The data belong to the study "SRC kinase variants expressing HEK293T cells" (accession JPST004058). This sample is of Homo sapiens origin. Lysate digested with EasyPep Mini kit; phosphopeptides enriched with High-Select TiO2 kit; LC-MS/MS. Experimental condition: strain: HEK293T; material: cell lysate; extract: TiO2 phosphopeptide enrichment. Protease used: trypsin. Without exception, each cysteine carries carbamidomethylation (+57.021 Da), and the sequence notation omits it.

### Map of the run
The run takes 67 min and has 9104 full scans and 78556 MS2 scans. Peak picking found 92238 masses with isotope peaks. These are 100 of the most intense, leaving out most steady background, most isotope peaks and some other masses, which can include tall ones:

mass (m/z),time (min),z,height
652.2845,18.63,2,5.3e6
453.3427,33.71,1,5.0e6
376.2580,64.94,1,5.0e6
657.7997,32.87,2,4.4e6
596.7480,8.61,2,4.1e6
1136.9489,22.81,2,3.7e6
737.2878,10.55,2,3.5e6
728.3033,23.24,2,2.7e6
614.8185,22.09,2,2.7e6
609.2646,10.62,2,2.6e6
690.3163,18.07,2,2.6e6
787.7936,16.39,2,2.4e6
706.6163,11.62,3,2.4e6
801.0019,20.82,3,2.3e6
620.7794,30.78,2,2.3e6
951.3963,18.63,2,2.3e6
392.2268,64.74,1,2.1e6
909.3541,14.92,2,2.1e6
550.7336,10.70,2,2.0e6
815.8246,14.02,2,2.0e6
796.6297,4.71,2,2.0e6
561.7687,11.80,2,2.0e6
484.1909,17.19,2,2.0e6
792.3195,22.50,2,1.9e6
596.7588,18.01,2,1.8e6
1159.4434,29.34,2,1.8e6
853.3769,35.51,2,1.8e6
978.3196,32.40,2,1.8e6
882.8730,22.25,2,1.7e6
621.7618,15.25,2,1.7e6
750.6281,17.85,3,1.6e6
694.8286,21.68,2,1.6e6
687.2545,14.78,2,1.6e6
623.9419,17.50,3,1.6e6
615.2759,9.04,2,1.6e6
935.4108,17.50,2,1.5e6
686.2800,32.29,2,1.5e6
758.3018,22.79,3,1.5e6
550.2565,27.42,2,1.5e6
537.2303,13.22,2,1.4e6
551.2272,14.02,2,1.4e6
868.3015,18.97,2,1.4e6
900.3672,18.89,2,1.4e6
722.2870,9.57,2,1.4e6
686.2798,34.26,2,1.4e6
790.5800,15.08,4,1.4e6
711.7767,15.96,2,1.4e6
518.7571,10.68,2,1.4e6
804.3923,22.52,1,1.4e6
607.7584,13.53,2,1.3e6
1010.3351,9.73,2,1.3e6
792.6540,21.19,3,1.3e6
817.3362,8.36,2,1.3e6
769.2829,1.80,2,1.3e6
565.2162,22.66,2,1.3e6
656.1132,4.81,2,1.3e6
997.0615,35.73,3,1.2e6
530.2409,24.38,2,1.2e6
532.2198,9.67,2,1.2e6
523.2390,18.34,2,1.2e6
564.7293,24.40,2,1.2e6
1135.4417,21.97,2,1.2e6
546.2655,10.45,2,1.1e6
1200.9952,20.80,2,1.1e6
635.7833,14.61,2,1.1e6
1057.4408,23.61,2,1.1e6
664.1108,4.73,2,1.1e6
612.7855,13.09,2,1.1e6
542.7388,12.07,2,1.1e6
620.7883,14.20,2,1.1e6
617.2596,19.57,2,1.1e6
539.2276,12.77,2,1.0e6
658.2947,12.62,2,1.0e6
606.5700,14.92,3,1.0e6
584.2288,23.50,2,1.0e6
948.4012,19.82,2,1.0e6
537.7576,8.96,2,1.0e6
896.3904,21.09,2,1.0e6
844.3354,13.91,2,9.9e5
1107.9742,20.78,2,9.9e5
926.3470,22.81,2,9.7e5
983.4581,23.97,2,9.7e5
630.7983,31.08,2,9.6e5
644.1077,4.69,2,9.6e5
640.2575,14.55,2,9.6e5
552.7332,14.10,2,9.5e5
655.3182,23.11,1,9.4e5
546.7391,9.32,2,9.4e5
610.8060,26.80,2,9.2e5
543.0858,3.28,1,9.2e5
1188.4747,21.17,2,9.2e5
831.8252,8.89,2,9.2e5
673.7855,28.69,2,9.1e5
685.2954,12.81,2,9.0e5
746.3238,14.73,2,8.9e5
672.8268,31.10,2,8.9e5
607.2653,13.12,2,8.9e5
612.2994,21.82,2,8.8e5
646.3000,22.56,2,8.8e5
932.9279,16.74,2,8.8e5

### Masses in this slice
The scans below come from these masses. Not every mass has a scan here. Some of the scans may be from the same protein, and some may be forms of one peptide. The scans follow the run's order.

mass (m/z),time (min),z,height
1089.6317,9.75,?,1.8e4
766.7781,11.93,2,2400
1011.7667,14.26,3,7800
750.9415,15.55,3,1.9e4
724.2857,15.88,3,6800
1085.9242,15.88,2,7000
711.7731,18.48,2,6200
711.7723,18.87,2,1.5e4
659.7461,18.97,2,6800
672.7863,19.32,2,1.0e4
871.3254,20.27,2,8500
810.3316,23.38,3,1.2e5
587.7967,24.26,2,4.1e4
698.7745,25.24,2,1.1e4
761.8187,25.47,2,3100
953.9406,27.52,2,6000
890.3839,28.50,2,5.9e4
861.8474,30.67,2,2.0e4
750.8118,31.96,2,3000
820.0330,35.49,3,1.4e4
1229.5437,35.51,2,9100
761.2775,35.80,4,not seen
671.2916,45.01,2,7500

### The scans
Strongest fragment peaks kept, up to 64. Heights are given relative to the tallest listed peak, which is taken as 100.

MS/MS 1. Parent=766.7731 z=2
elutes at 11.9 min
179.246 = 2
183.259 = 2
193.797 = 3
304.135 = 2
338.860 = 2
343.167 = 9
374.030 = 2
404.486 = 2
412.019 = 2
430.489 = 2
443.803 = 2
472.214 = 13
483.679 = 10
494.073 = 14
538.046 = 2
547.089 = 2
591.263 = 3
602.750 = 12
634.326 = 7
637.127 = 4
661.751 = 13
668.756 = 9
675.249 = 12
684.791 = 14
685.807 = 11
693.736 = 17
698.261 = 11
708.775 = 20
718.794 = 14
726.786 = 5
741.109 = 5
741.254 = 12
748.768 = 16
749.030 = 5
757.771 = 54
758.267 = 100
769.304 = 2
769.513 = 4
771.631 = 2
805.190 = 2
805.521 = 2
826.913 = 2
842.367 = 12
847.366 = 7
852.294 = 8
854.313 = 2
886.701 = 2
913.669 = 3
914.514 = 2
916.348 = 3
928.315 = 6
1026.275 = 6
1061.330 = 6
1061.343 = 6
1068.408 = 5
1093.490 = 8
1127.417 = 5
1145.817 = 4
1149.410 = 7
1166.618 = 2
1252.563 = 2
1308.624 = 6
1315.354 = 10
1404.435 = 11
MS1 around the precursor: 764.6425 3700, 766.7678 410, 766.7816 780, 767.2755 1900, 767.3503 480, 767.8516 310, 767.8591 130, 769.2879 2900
Assignment: EGREPDY(ph)SEY(ph)K
Estimated confidence: 0.45
Could also be: EGREPDYS(ph)EY(ph)K 0.15
The site of the modification is ambiguous.
Source protein: SURP and G-patch domain-containing protein 1 (SUGP1, Q8IWZ8), if the peptide is right
Ion assignments under the best match: 343.167 = b3, 472.214 = b4, 693.736 = y10-17^2+, 757.771 = precursor-18^2+, 758.267 = precursor-17^2+, 1061.330 = y7

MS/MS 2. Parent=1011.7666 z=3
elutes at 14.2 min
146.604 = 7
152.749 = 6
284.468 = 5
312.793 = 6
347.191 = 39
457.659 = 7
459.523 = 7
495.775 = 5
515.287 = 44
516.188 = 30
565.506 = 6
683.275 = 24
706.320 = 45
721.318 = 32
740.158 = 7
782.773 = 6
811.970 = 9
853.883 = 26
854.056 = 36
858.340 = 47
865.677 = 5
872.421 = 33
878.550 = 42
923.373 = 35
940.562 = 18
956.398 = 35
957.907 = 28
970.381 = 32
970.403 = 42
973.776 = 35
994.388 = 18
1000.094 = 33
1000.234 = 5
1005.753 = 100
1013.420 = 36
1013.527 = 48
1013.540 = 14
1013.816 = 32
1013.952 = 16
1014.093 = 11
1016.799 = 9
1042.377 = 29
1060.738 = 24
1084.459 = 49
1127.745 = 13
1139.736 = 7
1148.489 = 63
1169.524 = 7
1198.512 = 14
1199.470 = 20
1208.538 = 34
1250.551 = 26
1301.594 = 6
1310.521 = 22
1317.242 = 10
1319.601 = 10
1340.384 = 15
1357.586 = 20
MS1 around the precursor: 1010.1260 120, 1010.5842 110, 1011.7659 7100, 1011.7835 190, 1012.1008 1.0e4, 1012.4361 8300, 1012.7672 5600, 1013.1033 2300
Assignment: ESSTESSQSAKPVSGQDTSGNTEGS(ph)PAAEK
Estimated confidence: 0.40
Could also be: ESSTESSQSAKPVSGQDTSGNT(ph)EGSPAAEK 0.10; ESSTESSQSAKPVSGQDTS(ph)GNTEGSPAAEK 0.05
The site of the modification is ambiguous.
Source protein: Chloride channel CLIC-like protein 1 (CLCC1, Q96S66), if the peptide is right
Ion assignments under the best match: 347.191 = y3, 515.287 = y5, 516.188 = b5-18, 858.340 = y17^2+, 923.373 = b9, 956.398 = y19^2+, 994.388 = b10, 1005.753 = precursor-18^3+, 1198.512 = y24-17^2+, 1250.551 = y25^2+, 1301.594 = b13-17, 1310.521 = y13-18

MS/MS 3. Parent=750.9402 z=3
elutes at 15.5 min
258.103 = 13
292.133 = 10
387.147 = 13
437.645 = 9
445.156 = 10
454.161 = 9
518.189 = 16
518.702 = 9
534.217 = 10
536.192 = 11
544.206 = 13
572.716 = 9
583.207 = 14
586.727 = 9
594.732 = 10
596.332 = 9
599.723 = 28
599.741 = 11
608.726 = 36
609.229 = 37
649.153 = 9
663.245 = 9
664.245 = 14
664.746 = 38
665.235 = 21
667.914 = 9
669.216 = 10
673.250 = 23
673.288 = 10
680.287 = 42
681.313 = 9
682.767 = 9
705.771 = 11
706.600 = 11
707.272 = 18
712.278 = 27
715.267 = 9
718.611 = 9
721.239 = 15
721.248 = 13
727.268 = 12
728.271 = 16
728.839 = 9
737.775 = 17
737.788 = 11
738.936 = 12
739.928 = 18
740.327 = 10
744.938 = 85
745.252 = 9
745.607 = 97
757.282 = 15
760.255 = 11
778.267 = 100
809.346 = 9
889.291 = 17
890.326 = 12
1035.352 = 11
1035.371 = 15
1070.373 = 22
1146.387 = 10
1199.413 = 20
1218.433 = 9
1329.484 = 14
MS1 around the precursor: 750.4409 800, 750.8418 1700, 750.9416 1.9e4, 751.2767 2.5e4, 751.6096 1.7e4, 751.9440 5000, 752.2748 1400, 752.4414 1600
Assignment: QVTRDY(ph)DEEEQGY(ph)DSEK
Estimated confidence: 0.70
Could also be: QVTRDY(ph)DEEEQGYDS(ph)EK 0.15
The site of the modification is ambiguous.
Source protein: Serine/arginine-rich splicing factor 11 (SRSF11, Q05519)
Ion assignments under the best match: 445.156 = y7-17^2+, 518.189 = y8^2+, 544.206 = b8^2+, 599.723 = b9-18^2+, 608.726 = b9^2+, 609.229 = b9^2+ M+1, 664.245 = b10-18^2+, 664.746 = b10-17^2+, 673.250 = b10^2+, 721.248 = y5, 728.271 = b11-18^2+, 744.938 = precursor-18^3+, 757.282 = b12-17^2+, 760.255 = y6-18, 778.267 = y6, 889.291 = y7-17, 1035.371 = y8, 1070.373 = b8-17, 1146.387 = y9-18, 1199.413 = b9-17

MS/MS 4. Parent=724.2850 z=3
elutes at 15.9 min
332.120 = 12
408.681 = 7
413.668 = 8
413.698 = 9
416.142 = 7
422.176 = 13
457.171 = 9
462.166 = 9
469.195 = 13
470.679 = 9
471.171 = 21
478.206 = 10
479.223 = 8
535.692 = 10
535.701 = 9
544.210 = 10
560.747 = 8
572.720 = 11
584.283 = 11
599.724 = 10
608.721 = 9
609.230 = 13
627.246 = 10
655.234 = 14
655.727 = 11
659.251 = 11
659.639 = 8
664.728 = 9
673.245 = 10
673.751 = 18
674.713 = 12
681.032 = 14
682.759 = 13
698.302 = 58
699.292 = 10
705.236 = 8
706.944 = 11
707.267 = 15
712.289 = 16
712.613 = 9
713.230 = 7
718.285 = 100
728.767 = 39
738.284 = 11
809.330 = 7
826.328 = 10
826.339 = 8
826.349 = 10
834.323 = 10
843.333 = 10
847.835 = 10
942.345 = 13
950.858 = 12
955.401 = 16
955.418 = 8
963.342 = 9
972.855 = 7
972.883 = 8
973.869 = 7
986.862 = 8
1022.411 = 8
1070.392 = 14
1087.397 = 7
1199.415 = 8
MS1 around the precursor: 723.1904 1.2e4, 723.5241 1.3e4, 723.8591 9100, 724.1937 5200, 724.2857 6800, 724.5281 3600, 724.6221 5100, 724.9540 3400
Assignment: QVTRDY(ph)DEEEQGYDSEK
Estimated confidence: 0.90
Could also be: none
Source protein: Serine/arginine-rich splicing factor 11 (SRSF11, Q05519)
Ion assignments: 413.668 = b6-17^2+, 422.176 = b6^2+, 469.195 = y8-18^2+, 470.679 = b7-18^2+, 471.171 = b7-17^2+, 478.206 = y4, 535.692 = b8-17^2+, 544.210 = b8^2+, 599.724 = b9-18^2+, 608.721 = b9^2+, 664.728 = b10-17^2+, 673.245 = b10^2+, 698.302 = y6, 718.285 = precursor-18^3+, 728.767 = b11-17^2+, 809.330 = y7-17, 826.328 = b6-17, 826.349 = y7, 843.333 = b6, 955.401 = y8, 963.342 = y15-18^2+, 1070.392 = b8-17, 1087.397 = b8, 1199.415 = b9-17

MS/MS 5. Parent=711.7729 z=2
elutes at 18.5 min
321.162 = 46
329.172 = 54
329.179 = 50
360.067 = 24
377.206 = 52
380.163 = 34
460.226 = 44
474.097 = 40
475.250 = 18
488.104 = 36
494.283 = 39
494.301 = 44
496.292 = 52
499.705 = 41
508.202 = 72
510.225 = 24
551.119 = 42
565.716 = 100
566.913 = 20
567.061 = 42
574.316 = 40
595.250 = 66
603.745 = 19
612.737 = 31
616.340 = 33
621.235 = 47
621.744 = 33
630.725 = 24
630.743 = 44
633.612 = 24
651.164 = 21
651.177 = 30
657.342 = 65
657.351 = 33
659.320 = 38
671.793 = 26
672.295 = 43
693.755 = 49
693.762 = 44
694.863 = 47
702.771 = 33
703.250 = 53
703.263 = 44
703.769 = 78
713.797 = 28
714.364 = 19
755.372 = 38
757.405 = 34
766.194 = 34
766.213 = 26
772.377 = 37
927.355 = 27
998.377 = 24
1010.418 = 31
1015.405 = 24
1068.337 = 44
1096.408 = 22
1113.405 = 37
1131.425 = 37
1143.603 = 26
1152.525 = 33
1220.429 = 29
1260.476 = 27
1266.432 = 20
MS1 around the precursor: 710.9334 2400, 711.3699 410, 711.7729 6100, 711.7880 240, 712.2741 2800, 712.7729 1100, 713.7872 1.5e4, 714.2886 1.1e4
Assignment: YEDY(ph)DYRYR
Estimated confidence: 0.98
Could also be: none
Source protein: Transformer-2 protein homolog alpha (TRA2A, Q13595)
Ion assignments: 329.179 = y4^2+, 488.104 = internal EDY(ph), 494.283 = y3, 508.202 = y6^2+, 565.716 = y7^2+, 621.235 = y8-18^2+, 651.164 = b4, 657.351 = y4, 702.771 = precursor-18^2+, 703.263 = precursor-17^2+, 766.194 = b5, 772.377 = y5, 998.377 = y6-17, 1015.405 = y6, 1068.337 = b7-17, 1113.405 = y7-17

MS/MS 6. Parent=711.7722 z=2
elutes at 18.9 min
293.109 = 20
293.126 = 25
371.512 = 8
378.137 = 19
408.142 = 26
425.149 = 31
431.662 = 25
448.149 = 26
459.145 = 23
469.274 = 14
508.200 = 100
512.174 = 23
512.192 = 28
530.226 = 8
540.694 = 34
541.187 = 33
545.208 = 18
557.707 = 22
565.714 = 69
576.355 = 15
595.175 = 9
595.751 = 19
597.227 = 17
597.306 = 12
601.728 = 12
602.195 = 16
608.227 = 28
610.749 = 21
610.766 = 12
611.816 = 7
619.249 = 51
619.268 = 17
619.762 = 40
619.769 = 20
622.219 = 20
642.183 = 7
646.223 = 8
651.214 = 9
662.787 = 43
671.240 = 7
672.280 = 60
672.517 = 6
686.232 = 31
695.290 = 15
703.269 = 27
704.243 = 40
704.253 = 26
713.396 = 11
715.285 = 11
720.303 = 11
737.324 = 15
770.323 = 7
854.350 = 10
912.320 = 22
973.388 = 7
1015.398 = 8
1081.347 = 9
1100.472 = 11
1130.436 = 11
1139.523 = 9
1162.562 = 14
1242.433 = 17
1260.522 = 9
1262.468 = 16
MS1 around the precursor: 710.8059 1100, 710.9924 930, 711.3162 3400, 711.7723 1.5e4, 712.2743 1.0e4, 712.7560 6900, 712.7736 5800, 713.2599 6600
The same precursor as scan 5 and at about the same time. A modification may sit on another residue here, which would move the fragments between the two sites. The peaks in common include scan 5's y6, y6^2+ and y7^2+.
Assignment: YEDYDY(ph)RYR
Estimated confidence: 0.75
Could also be: YEDYDYRY(ph)R 0.15
The site of the modification is ambiguous.
Source protein: Transformer-2 protein homolog alpha (TRA2A, Q13595)
Ion assignments under the best match: 293.109 = b2, 408.142 = b3, 508.200 = y6^2+, 565.714 = y7^2+, 662.787 = precursor-98^2+, 686.232 = b5, 703.269 = precursor-17^2+, 737.324 = y4, 1015.398 = y6, 1130.436 = y7, 1242.433 = y8-17

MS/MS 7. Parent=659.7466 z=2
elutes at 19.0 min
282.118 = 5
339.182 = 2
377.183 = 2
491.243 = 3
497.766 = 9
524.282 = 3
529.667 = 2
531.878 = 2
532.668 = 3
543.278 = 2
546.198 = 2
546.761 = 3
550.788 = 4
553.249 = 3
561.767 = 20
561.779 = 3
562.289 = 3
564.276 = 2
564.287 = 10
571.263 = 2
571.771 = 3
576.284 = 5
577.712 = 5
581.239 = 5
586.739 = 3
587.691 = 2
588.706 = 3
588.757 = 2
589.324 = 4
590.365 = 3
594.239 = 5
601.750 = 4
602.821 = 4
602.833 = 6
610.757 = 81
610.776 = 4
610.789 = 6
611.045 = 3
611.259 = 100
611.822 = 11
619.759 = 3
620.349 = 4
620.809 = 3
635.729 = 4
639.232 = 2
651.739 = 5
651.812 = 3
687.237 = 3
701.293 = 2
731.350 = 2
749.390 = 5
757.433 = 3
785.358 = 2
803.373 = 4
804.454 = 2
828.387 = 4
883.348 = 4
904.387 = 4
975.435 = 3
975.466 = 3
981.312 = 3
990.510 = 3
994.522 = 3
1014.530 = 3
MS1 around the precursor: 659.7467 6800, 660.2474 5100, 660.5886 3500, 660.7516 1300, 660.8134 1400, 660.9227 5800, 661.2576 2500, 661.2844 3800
Assignment: S(ph)RS(ph)YTPEYR
Estimated confidence: 0.30
Could also be: SRSY(ph)T(ph)PEYR 0.20; S(ph)RSY(ph)TPEYR 0.15; SRS(ph)Y(ph)TPEYR 0.10
The site of the modification is ambiguous.
Source protein: Transformer-2 protein homolog alpha (TRA2A, Q13595), if the peptide is right
Ion assignments under the best match: 564.276 = y4, 610.757 = precursor-98^2+, 828.387 = y6, 883.348 = b7-98, 981.312 = b7

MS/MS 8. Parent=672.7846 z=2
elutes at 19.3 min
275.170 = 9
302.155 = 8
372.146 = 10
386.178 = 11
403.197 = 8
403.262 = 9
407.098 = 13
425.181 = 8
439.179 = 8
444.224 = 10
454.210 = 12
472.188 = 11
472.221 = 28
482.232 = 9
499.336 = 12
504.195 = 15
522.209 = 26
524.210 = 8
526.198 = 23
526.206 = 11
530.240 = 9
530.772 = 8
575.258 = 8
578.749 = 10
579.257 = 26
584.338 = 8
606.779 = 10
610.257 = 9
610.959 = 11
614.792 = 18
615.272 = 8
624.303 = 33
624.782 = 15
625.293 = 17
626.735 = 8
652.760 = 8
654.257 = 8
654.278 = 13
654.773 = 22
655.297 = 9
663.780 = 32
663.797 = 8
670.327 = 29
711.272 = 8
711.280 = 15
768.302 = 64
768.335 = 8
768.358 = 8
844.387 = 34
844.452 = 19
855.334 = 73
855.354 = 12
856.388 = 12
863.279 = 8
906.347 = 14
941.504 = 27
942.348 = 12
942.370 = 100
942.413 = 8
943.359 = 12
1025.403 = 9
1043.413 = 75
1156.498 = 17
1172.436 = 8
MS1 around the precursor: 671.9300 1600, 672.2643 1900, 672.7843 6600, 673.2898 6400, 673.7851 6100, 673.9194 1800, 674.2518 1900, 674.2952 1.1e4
Assignment: GMLTSSGGQS(ph)PSR
Estimated confidence: 0.50
Could also be: GMLTSSGGQSPS(ph)R 0.50
The site of the modification is ambiguous.
Source protein: Homeobox protein Hox-A3 (HOXA3, O43365)
Ion assignments under the best match: 302.155 = b3, 403.197 = b4, 472.221 = b5-18, 522.209 = y10^2+, 526.206 = y4, 578.749 = y11^2+, 654.257 = y5, 663.780 = precursor-18^2+, 670.327 = y7-98, 711.280 = y6, 768.302 = y7, 844.387 = y9-98, 855.334 = y8, 942.370 = y9, 1025.403 = y10-18, 1043.413 = y10, 1156.498 = y11

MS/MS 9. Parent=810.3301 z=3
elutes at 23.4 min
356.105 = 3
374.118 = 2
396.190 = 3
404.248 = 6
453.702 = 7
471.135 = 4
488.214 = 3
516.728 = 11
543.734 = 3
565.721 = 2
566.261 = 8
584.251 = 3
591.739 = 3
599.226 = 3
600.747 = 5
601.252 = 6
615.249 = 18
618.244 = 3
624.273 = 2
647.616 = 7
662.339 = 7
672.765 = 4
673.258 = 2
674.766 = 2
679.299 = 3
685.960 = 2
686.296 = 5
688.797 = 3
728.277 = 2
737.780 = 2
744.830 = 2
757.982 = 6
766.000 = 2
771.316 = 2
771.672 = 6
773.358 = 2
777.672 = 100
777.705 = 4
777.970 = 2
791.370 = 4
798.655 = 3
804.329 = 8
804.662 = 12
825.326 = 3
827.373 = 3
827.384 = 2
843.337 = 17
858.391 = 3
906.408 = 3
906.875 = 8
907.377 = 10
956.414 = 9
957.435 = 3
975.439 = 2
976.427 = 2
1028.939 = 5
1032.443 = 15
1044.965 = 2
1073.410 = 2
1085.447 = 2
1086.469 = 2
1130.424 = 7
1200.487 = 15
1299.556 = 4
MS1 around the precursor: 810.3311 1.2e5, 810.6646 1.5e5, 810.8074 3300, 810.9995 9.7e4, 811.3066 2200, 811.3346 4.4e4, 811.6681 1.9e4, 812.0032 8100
Assignment: QVTRDY(ph)DEEEQGYDSEKEK isolated at M+1
Estimated confidence: 0.30
Could also be: none
Source protein: Serine/arginine-rich splicing factor 11 (SRSF11, Q05519), if the peptide is right
Ion assignments: 404.248 = y3, 673.258 = b10^2+, 728.277 = b11-18^2+, 804.329 = precursor-17^3+, 804.662 = precursor-17^3+ M+1, 825.326 = b6-18, 843.337 = b6

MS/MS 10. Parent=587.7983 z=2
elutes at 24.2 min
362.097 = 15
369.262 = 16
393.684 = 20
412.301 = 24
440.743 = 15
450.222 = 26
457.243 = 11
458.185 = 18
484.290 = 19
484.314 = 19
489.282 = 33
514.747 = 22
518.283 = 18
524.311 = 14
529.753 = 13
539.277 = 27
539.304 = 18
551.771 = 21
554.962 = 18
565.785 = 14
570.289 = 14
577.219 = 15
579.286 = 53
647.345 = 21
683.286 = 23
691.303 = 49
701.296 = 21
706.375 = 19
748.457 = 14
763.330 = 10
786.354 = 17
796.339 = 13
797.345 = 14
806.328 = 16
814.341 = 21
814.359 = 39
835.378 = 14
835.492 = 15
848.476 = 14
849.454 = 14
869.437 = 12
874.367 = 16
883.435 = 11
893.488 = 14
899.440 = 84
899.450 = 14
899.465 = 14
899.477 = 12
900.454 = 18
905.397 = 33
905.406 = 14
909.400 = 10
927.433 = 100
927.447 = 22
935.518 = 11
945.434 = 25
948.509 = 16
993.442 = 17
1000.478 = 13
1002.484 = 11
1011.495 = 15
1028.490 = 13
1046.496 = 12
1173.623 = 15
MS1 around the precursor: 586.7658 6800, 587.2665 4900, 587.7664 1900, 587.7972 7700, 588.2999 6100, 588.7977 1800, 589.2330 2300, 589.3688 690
Assignment: IRVDY(ph)SITK
Estimated confidence: 0.99
Could also be: none
Source protein: Transformer-2 protein homolog alpha (TRA2A, Q13595)
Ion assignments: 369.262 = b3, 484.290 = b4, 514.747 = b8^2+, 579.286 = precursor-17^2+, 691.303 = y5, 786.354 = a6, 796.339 = b6-18, 806.328 = y6, 814.341 = b6, 899.440 = a7, 905.406 = y7, 927.433 = b7, 1028.490 = b8

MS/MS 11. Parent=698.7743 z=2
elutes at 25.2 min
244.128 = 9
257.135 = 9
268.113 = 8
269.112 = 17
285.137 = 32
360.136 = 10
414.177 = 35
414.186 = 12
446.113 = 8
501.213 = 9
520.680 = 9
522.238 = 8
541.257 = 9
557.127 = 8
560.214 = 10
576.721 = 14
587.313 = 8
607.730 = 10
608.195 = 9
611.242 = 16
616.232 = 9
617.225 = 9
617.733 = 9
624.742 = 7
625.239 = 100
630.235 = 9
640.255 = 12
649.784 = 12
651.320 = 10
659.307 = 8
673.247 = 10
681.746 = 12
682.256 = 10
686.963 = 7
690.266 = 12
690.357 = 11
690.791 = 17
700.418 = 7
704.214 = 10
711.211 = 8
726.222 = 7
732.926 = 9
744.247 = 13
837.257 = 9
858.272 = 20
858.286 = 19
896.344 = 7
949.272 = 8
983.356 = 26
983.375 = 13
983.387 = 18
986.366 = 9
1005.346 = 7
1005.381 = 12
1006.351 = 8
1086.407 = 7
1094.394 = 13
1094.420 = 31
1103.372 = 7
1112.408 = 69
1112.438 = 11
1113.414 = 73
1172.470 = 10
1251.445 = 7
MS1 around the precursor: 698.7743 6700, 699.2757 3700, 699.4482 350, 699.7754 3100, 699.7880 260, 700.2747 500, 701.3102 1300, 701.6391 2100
Assignment: FHESY(ph)NFNMK
Estimated confidence: 0.99
Could also be: none
Source protein: Histone acetyltransferase KAT7 (KAT7, O95251)
Ion assignments: 257.135 = a2, 285.137 = b2, 414.177 = b3, 501.213 = b4, 522.238 = y4-17, 560.214 = b8^2+, 616.232 = y9-18^2+, 625.239 = y9^2+, 649.784 = precursor-98^2+, 690.266 = precursor-17^2+, 726.222 = b5-18, 744.247 = b5, 858.286 = b6, 896.344 = y6, 983.375 = y7, 1005.346 = b7, 1006.351 = b7 M+1, 1094.394 = y8-18, 1112.408 = y8, 1113.414 = y8 M+1

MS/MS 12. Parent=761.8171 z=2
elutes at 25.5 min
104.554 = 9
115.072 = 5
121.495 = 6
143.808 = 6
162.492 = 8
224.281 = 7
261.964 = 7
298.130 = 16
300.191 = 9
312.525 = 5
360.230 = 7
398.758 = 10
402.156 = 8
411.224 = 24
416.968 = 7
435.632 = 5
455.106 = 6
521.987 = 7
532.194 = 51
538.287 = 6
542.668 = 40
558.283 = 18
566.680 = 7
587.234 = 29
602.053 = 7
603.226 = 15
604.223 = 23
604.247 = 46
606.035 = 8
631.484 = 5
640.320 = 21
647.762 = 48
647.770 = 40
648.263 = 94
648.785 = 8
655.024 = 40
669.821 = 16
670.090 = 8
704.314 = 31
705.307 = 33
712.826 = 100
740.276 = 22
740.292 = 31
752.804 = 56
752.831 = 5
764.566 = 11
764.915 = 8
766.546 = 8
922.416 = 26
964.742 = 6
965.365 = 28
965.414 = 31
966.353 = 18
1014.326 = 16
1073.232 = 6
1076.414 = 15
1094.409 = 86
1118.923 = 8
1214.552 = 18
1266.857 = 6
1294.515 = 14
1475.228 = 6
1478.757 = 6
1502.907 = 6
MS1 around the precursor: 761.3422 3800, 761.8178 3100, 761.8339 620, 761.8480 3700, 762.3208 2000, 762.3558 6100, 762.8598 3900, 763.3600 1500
Assignment: VSLEEIY(ph)HGST(ph)K
Estimated confidence: 0.55
Could also be: VSLEEIY(ph)HGS(ph)TK 0.25
The site of the modification is ambiguous.
Source protein: DnaJ homolog subfamily B member 5 (DNAJB5, O75953), if the peptide is right
Ion assignments under the best match: 300.191 = b3, 411.224 = b4-18, 558.283 = b5, 603.226 = y9-18^2+, 712.826 = precursor-98^2+, 752.804 = precursor-18^2+, 965.365 = y7, 1094.409 = y8

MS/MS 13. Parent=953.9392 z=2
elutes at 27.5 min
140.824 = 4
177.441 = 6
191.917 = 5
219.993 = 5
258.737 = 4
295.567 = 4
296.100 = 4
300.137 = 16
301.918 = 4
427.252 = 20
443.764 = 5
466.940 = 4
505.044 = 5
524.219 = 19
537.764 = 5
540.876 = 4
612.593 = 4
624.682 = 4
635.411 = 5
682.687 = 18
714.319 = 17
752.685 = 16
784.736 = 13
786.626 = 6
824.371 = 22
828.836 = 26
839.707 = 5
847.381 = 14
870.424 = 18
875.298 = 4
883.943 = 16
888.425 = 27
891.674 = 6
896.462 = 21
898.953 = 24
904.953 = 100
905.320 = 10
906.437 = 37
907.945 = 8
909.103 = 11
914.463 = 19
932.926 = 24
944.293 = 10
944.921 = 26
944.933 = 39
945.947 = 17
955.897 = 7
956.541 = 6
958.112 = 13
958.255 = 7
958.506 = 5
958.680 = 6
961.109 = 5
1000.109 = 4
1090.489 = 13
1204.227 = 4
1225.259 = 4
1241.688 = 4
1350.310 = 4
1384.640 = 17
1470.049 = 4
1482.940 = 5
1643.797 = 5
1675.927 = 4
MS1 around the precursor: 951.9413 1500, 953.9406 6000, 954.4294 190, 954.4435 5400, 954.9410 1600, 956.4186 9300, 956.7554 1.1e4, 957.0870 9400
Assignment: VTRS(ph)PPETAAPVEDMAR
Estimated confidence: 0.75
Could also be: VT(ph)RSPPETAAPVEDMAR 0.10
The site of the modification is ambiguous.
Source protein: Bargin (BARGIN, Q6ZT62) (or a close relative)
Ion assignments under the best match: 524.219 = b4, 847.381 = b7, 870.424 = y8-18, 888.425 = y8, 904.953 = precursor-98^2+, 944.933 = precursor-18^2+, 1090.489 = b10

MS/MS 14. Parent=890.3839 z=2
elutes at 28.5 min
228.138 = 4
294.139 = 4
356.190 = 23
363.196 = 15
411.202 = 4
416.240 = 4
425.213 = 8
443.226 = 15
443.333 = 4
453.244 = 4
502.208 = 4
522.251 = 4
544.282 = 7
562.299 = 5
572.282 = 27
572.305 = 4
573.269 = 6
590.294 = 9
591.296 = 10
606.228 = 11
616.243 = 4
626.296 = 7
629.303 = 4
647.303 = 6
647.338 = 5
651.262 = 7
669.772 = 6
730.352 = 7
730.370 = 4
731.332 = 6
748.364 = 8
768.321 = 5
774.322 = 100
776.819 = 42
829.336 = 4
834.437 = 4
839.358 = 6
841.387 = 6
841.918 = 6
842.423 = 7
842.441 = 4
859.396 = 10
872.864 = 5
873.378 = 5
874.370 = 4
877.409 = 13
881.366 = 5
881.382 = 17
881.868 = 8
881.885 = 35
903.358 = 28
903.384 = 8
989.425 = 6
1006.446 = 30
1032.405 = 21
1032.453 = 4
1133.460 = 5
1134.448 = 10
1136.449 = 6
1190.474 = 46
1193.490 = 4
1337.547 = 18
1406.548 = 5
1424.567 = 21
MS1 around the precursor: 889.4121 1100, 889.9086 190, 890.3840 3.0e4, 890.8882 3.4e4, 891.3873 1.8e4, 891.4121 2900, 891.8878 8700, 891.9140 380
Assignment: NLQSFGTEEPAY(ph)STR
Estimated confidence: 0.99
Could also be: none
Source protein: Histone acetyltransferase KAT7 (KAT7, O95251)
Ion assignments: 228.138 = b2, 356.190 = b3, 363.196 = y3, 425.213 = b4-18, 443.226 = b4, 562.299 = a5, 572.282 = b5-18, 573.269 = b5-17, 590.294 = b5, 606.228 = y4, 629.303 = b6-18, 647.303 = b6, 730.352 = b7-18, 731.332 = b7-17, 748.364 = b7, 768.321 = y13-17^2+, 774.322 = y6, 776.819 = y13^2+, 841.387 = precursor-98^2+, 859.396 = b8-18, 877.409 = b8, 881.382 = precursor-18^2+, 881.868 = precursor-17^2+, 881.885 = precursor-18^2+ M+1, 903.358 = y7, 989.425 = b9-17, 1006.446 = b9, 1032.405 = y8, 1133.460 = y9, 1190.474 = y10, 1337.547 = y11, 1406.548 = y12-18, 1424.567 = y12

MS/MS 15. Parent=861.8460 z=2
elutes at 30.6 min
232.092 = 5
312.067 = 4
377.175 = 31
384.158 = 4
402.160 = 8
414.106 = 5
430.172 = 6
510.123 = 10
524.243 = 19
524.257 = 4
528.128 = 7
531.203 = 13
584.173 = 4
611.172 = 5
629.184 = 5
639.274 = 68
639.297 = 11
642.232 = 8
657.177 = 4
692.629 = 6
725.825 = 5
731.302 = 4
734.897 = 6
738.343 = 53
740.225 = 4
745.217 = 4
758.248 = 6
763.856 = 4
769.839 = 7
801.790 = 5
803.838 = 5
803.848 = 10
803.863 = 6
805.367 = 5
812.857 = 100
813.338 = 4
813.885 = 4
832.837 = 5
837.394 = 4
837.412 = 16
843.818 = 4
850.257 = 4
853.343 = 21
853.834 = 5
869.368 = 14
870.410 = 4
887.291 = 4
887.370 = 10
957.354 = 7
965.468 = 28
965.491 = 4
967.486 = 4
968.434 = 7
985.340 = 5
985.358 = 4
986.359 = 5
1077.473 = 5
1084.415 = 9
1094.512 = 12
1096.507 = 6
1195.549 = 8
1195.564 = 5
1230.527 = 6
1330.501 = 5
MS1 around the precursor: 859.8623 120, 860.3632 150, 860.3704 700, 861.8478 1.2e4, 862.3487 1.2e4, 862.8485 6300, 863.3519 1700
Assignment: SSGS(ph)ETEQVVDFSDR
Estimated confidence: 0.90
Could also be: none
Source protein: Histone acetyltransferase KAT7 (KAT7, O95251)
Ion assignments: 232.092 = b3, 377.175 = y3, 510.123 = b5-18, 524.243 = y4, 528.128 = b5, 531.203 = b6-98, 611.172 = b6-18, 629.184 = b6, 639.274 = y5, 725.825 = y13-98^2+, 738.343 = y6, 740.225 = b7-18, 812.857 = precursor-98^2+, 837.412 = y7, 853.343 = precursor-17^2+, 887.370 = b9-98, 957.354 = a9, 965.468 = y8, 985.358 = b9, 986.359 = b9 M+1, 1077.473 = y9-17, 1084.415 = b10, 1094.512 = y9, 1195.564 = y10

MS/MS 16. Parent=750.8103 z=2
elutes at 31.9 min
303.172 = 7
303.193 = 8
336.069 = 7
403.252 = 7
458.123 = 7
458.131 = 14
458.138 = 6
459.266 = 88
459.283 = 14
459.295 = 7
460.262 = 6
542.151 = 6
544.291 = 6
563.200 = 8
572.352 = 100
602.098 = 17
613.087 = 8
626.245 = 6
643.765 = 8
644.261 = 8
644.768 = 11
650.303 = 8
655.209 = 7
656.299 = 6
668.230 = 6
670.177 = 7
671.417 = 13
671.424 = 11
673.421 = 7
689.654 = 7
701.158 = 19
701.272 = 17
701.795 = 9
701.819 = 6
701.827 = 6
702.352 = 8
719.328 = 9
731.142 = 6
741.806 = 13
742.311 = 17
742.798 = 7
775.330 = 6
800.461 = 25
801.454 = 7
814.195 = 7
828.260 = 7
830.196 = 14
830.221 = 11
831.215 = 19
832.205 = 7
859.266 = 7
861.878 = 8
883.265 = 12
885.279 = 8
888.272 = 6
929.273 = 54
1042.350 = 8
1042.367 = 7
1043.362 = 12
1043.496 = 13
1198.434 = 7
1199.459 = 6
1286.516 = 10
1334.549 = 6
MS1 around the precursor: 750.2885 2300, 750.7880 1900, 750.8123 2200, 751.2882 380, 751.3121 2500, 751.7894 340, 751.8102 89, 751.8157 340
Assignment: VDY(ph)Y(ph)EVLGVQR
Estimated confidence: 0.99
Could also be: none
Source protein: DnaJ homolog subfamily B member 6 (DNAJB6, O75190)
Ion assignments: 303.172 = y2, 458.131 = b3, 459.266 = y4, 572.352 = y5, 643.765 = y9^2+, 644.261 = y9^2+ M+1, 644.768 = y9^2+ M+2, 671.417 = y6, 701.158 = b4, 701.272 = y10^2+, 701.827 = precursor-98^2+, 741.806 = precursor-18^2+, 742.311 = precursor-17^2+, 800.461 = y7, 830.196 = b5, 929.273 = b6, 1042.350 = b7, 1043.496 = y8, 1198.434 = b9, 1286.516 = y9

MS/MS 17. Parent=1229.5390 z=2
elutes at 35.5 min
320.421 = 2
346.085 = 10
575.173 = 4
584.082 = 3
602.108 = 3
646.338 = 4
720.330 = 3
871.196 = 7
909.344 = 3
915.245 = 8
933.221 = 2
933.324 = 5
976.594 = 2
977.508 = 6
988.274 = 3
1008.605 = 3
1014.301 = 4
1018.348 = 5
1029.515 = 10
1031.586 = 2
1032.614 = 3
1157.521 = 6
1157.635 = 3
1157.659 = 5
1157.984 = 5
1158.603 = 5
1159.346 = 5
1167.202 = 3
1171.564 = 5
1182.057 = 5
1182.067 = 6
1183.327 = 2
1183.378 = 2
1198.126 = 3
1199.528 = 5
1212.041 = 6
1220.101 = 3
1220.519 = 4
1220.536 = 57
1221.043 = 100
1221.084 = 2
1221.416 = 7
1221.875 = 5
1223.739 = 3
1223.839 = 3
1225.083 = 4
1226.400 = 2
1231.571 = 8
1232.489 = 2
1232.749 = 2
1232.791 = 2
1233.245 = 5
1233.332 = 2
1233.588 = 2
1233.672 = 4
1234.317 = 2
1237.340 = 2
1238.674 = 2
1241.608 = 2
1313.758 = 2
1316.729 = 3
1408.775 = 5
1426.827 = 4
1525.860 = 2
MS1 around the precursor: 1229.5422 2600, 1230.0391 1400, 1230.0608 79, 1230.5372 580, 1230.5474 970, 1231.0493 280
Assignment: ETTY(ph)Y(ph)DVLGVKPNATQEELK
Estimated confidence: 0.80
Could also be: ET(ph)TYY(ph)DVLGVKPNATQEELK 0.05
The site of the modification is ambiguous.
Source protein: DnaJ homolog subfamily A member 1 (DNAJA1, P31689)
Ion assignments under the best match: 575.173 = b4, 646.338 = y5, 933.221 = b6, 1014.301 = b7-18, 1029.515 = y9, 1157.635 = y10, 1220.536 = precursor-18^2+, 1221.043 = precursor-17^2+, 1238.674 = y11-18, 1408.775 = y13-18, 1525.860 = y14

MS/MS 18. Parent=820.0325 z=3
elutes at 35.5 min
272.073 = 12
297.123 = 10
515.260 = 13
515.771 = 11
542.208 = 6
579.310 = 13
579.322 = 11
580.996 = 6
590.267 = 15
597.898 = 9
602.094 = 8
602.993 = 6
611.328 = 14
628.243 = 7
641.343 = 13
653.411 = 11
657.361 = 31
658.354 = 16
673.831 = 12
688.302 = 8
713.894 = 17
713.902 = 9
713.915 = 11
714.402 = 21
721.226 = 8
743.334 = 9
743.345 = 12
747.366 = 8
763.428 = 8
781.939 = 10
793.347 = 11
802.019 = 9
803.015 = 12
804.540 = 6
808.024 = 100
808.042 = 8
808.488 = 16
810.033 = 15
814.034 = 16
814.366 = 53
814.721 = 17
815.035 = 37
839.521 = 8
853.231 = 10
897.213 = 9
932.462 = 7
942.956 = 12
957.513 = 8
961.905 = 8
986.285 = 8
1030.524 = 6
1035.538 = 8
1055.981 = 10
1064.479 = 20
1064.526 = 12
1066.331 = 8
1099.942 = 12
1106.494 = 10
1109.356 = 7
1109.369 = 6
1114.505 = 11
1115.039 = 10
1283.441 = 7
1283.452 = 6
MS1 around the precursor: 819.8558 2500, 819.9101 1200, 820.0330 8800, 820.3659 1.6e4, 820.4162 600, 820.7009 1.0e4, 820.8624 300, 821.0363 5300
Assignment: ETTY(ph)Y(ph)DVLGVKPNATQEELK
Estimated confidence: 0.75
Could also be: none
Source protein: DnaJ homolog subfamily A member 1 (DNAJA1, P31689), if the peptide is right
Ion assignments: 515.260 = y9^2+, 579.310 = y10^2+, 602.094 = internal Y(ph)Y(ph)D, 657.361 = y12^2+, 713.902 = y13^2+, 743.334 = y18^3+, 763.428 = y14^2+, 814.034 = precursor-18^3+, 814.366 = precursor-17^3+, 932.462 = y8, 961.905 = b16-18^2+, 1099.942 = b18^2+, 1114.505 = y18^2+, 1283.452 = b10-18

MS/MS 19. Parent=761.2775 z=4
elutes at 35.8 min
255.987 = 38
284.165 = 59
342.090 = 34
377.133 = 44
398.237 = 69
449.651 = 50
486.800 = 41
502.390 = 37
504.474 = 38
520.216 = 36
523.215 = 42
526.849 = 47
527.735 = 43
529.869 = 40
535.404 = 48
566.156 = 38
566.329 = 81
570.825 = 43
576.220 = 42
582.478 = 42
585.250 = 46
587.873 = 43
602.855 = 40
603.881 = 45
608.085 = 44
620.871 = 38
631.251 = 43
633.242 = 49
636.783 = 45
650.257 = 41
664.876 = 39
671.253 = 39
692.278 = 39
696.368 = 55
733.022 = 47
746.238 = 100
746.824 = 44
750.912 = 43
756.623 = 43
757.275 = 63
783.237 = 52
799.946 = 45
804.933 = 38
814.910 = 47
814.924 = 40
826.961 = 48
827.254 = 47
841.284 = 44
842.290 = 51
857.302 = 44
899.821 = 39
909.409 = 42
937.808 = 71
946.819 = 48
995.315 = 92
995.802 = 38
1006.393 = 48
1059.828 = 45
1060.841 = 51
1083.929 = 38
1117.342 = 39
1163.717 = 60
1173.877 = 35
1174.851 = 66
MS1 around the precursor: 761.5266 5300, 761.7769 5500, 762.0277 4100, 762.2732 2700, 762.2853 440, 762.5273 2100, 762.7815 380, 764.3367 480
Assignment: no confident match

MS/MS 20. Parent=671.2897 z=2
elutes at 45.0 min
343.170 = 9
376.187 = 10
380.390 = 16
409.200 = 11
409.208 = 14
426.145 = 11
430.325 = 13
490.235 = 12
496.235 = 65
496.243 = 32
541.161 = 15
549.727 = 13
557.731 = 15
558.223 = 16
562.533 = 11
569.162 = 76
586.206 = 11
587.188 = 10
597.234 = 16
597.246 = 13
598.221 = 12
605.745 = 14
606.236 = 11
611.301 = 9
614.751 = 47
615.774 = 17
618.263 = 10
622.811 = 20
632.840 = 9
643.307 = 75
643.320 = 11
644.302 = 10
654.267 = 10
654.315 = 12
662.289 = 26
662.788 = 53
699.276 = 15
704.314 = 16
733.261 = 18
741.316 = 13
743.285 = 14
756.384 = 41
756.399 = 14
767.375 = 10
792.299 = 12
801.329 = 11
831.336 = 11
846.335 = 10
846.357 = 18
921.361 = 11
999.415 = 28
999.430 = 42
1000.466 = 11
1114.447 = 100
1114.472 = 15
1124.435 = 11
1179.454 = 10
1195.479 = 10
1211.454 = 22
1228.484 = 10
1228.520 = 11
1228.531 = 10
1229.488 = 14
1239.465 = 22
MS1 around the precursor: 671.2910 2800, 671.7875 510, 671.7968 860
Assignment: LNDY(ph)IFSFDK
Estimated confidence: 0.99
Could also be: none
Source protein: Arginine--tRNA ligase, cytoplasmic (RARS1, P54136)
Ion assignments: 409.208 = y3, 496.243 = y4, 557.731 = y8^2+, 569.162 = b4-17, 605.745 = y9-18^2+, 606.236 = y9-17^2+, 614.751 = y9^2+, 643.307 = y5, 662.289 = precursor-18^2+, 662.788 = precursor-17^2+, 699.276 = b5, 756.399 = y6, 846.335 = b6, 999.415 = y7, 1114.447 = y8, 1195.479 = b9, 1211.454 = y9-17, 1228.484 = y9, 1229.488 = y9 M+1

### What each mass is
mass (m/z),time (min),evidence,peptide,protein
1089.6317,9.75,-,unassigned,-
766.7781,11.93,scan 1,EGREPDY(ph)SEY(ph)K (only a guess),"SUGP1, if the peptide is right"
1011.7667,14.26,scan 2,ESSTESSQSAKPVSGQDTSGNTEGS(ph)PAAEK (only a guess),"CLCC1, if the peptide is right"
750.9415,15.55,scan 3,QVTRDY(ph)DEEEQGY(ph)DSEK (site uncertain),SRSF11
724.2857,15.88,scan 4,QVTRDY(ph)DEEEQGYDSEK,SRSF11
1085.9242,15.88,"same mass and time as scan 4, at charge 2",QVTRDY(ph)DEEEQGYDSEK,SRSF11
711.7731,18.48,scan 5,YEDY(ph)DYRYR,TRA2A
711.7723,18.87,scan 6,YEDYDY(ph)RYR (site uncertain),TRA2A
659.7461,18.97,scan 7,S(ph)RS(ph)YTPEYR (only a guess),"TRA2A, if the peptide is right"
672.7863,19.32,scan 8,GMLTSSGGQS(ph)PSR (site uncertain),HOXA3
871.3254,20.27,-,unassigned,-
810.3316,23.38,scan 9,QVTRDY(ph)DEEEQGYDSEKEK isolated at M+1 (only a guess),"SRSF11, if the peptide is right"
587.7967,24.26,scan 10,IRVDY(ph)SITK,TRA2A
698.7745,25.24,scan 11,FHESY(ph)NFNMK,KAT7
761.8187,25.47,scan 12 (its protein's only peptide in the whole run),VSLEEIY(ph)HGST(ph)K (uncertain),"DNAJB5, if the peptide is right (rests on one peptide)"
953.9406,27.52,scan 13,VTRS(ph)PPETAAPVEDMAR (site uncertain),BARGIN (or a close relative)
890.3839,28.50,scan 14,NLQSFGTEEPAY(ph)STR,KAT7
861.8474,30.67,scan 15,SSGS(ph)ETEQVVDFSDR,KAT7
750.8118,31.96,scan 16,VDY(ph)Y(ph)EVLGVQR,DNAJB6
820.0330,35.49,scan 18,ETTY(ph)Y(ph)DVLGVKPNATQEELK (uncertain),"DNAJA1, if the peptide is right"
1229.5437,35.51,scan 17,ETTY(ph)Y(ph)DVLGVKPNATQEELK (site uncertain),DNAJA1
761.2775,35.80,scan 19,unassigned,-
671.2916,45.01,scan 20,LNDY(ph)IFSFDK,RARS1

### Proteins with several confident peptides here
- Scans 5, 6 and 10: 2 peptides of Transformer-2 protein homolog alpha (TRA2A, Q13595). These scans cover residues 190-198 and 249-257 of its 282 residues. Scan 7 may belong here too.
- Scans 11, 14 and 15: 3 peptides of Histone acetyltransferase KAT7 (KAT7, O95251). These scans cover residues 61-75, 99-113 and 175-184 of its 611 residues.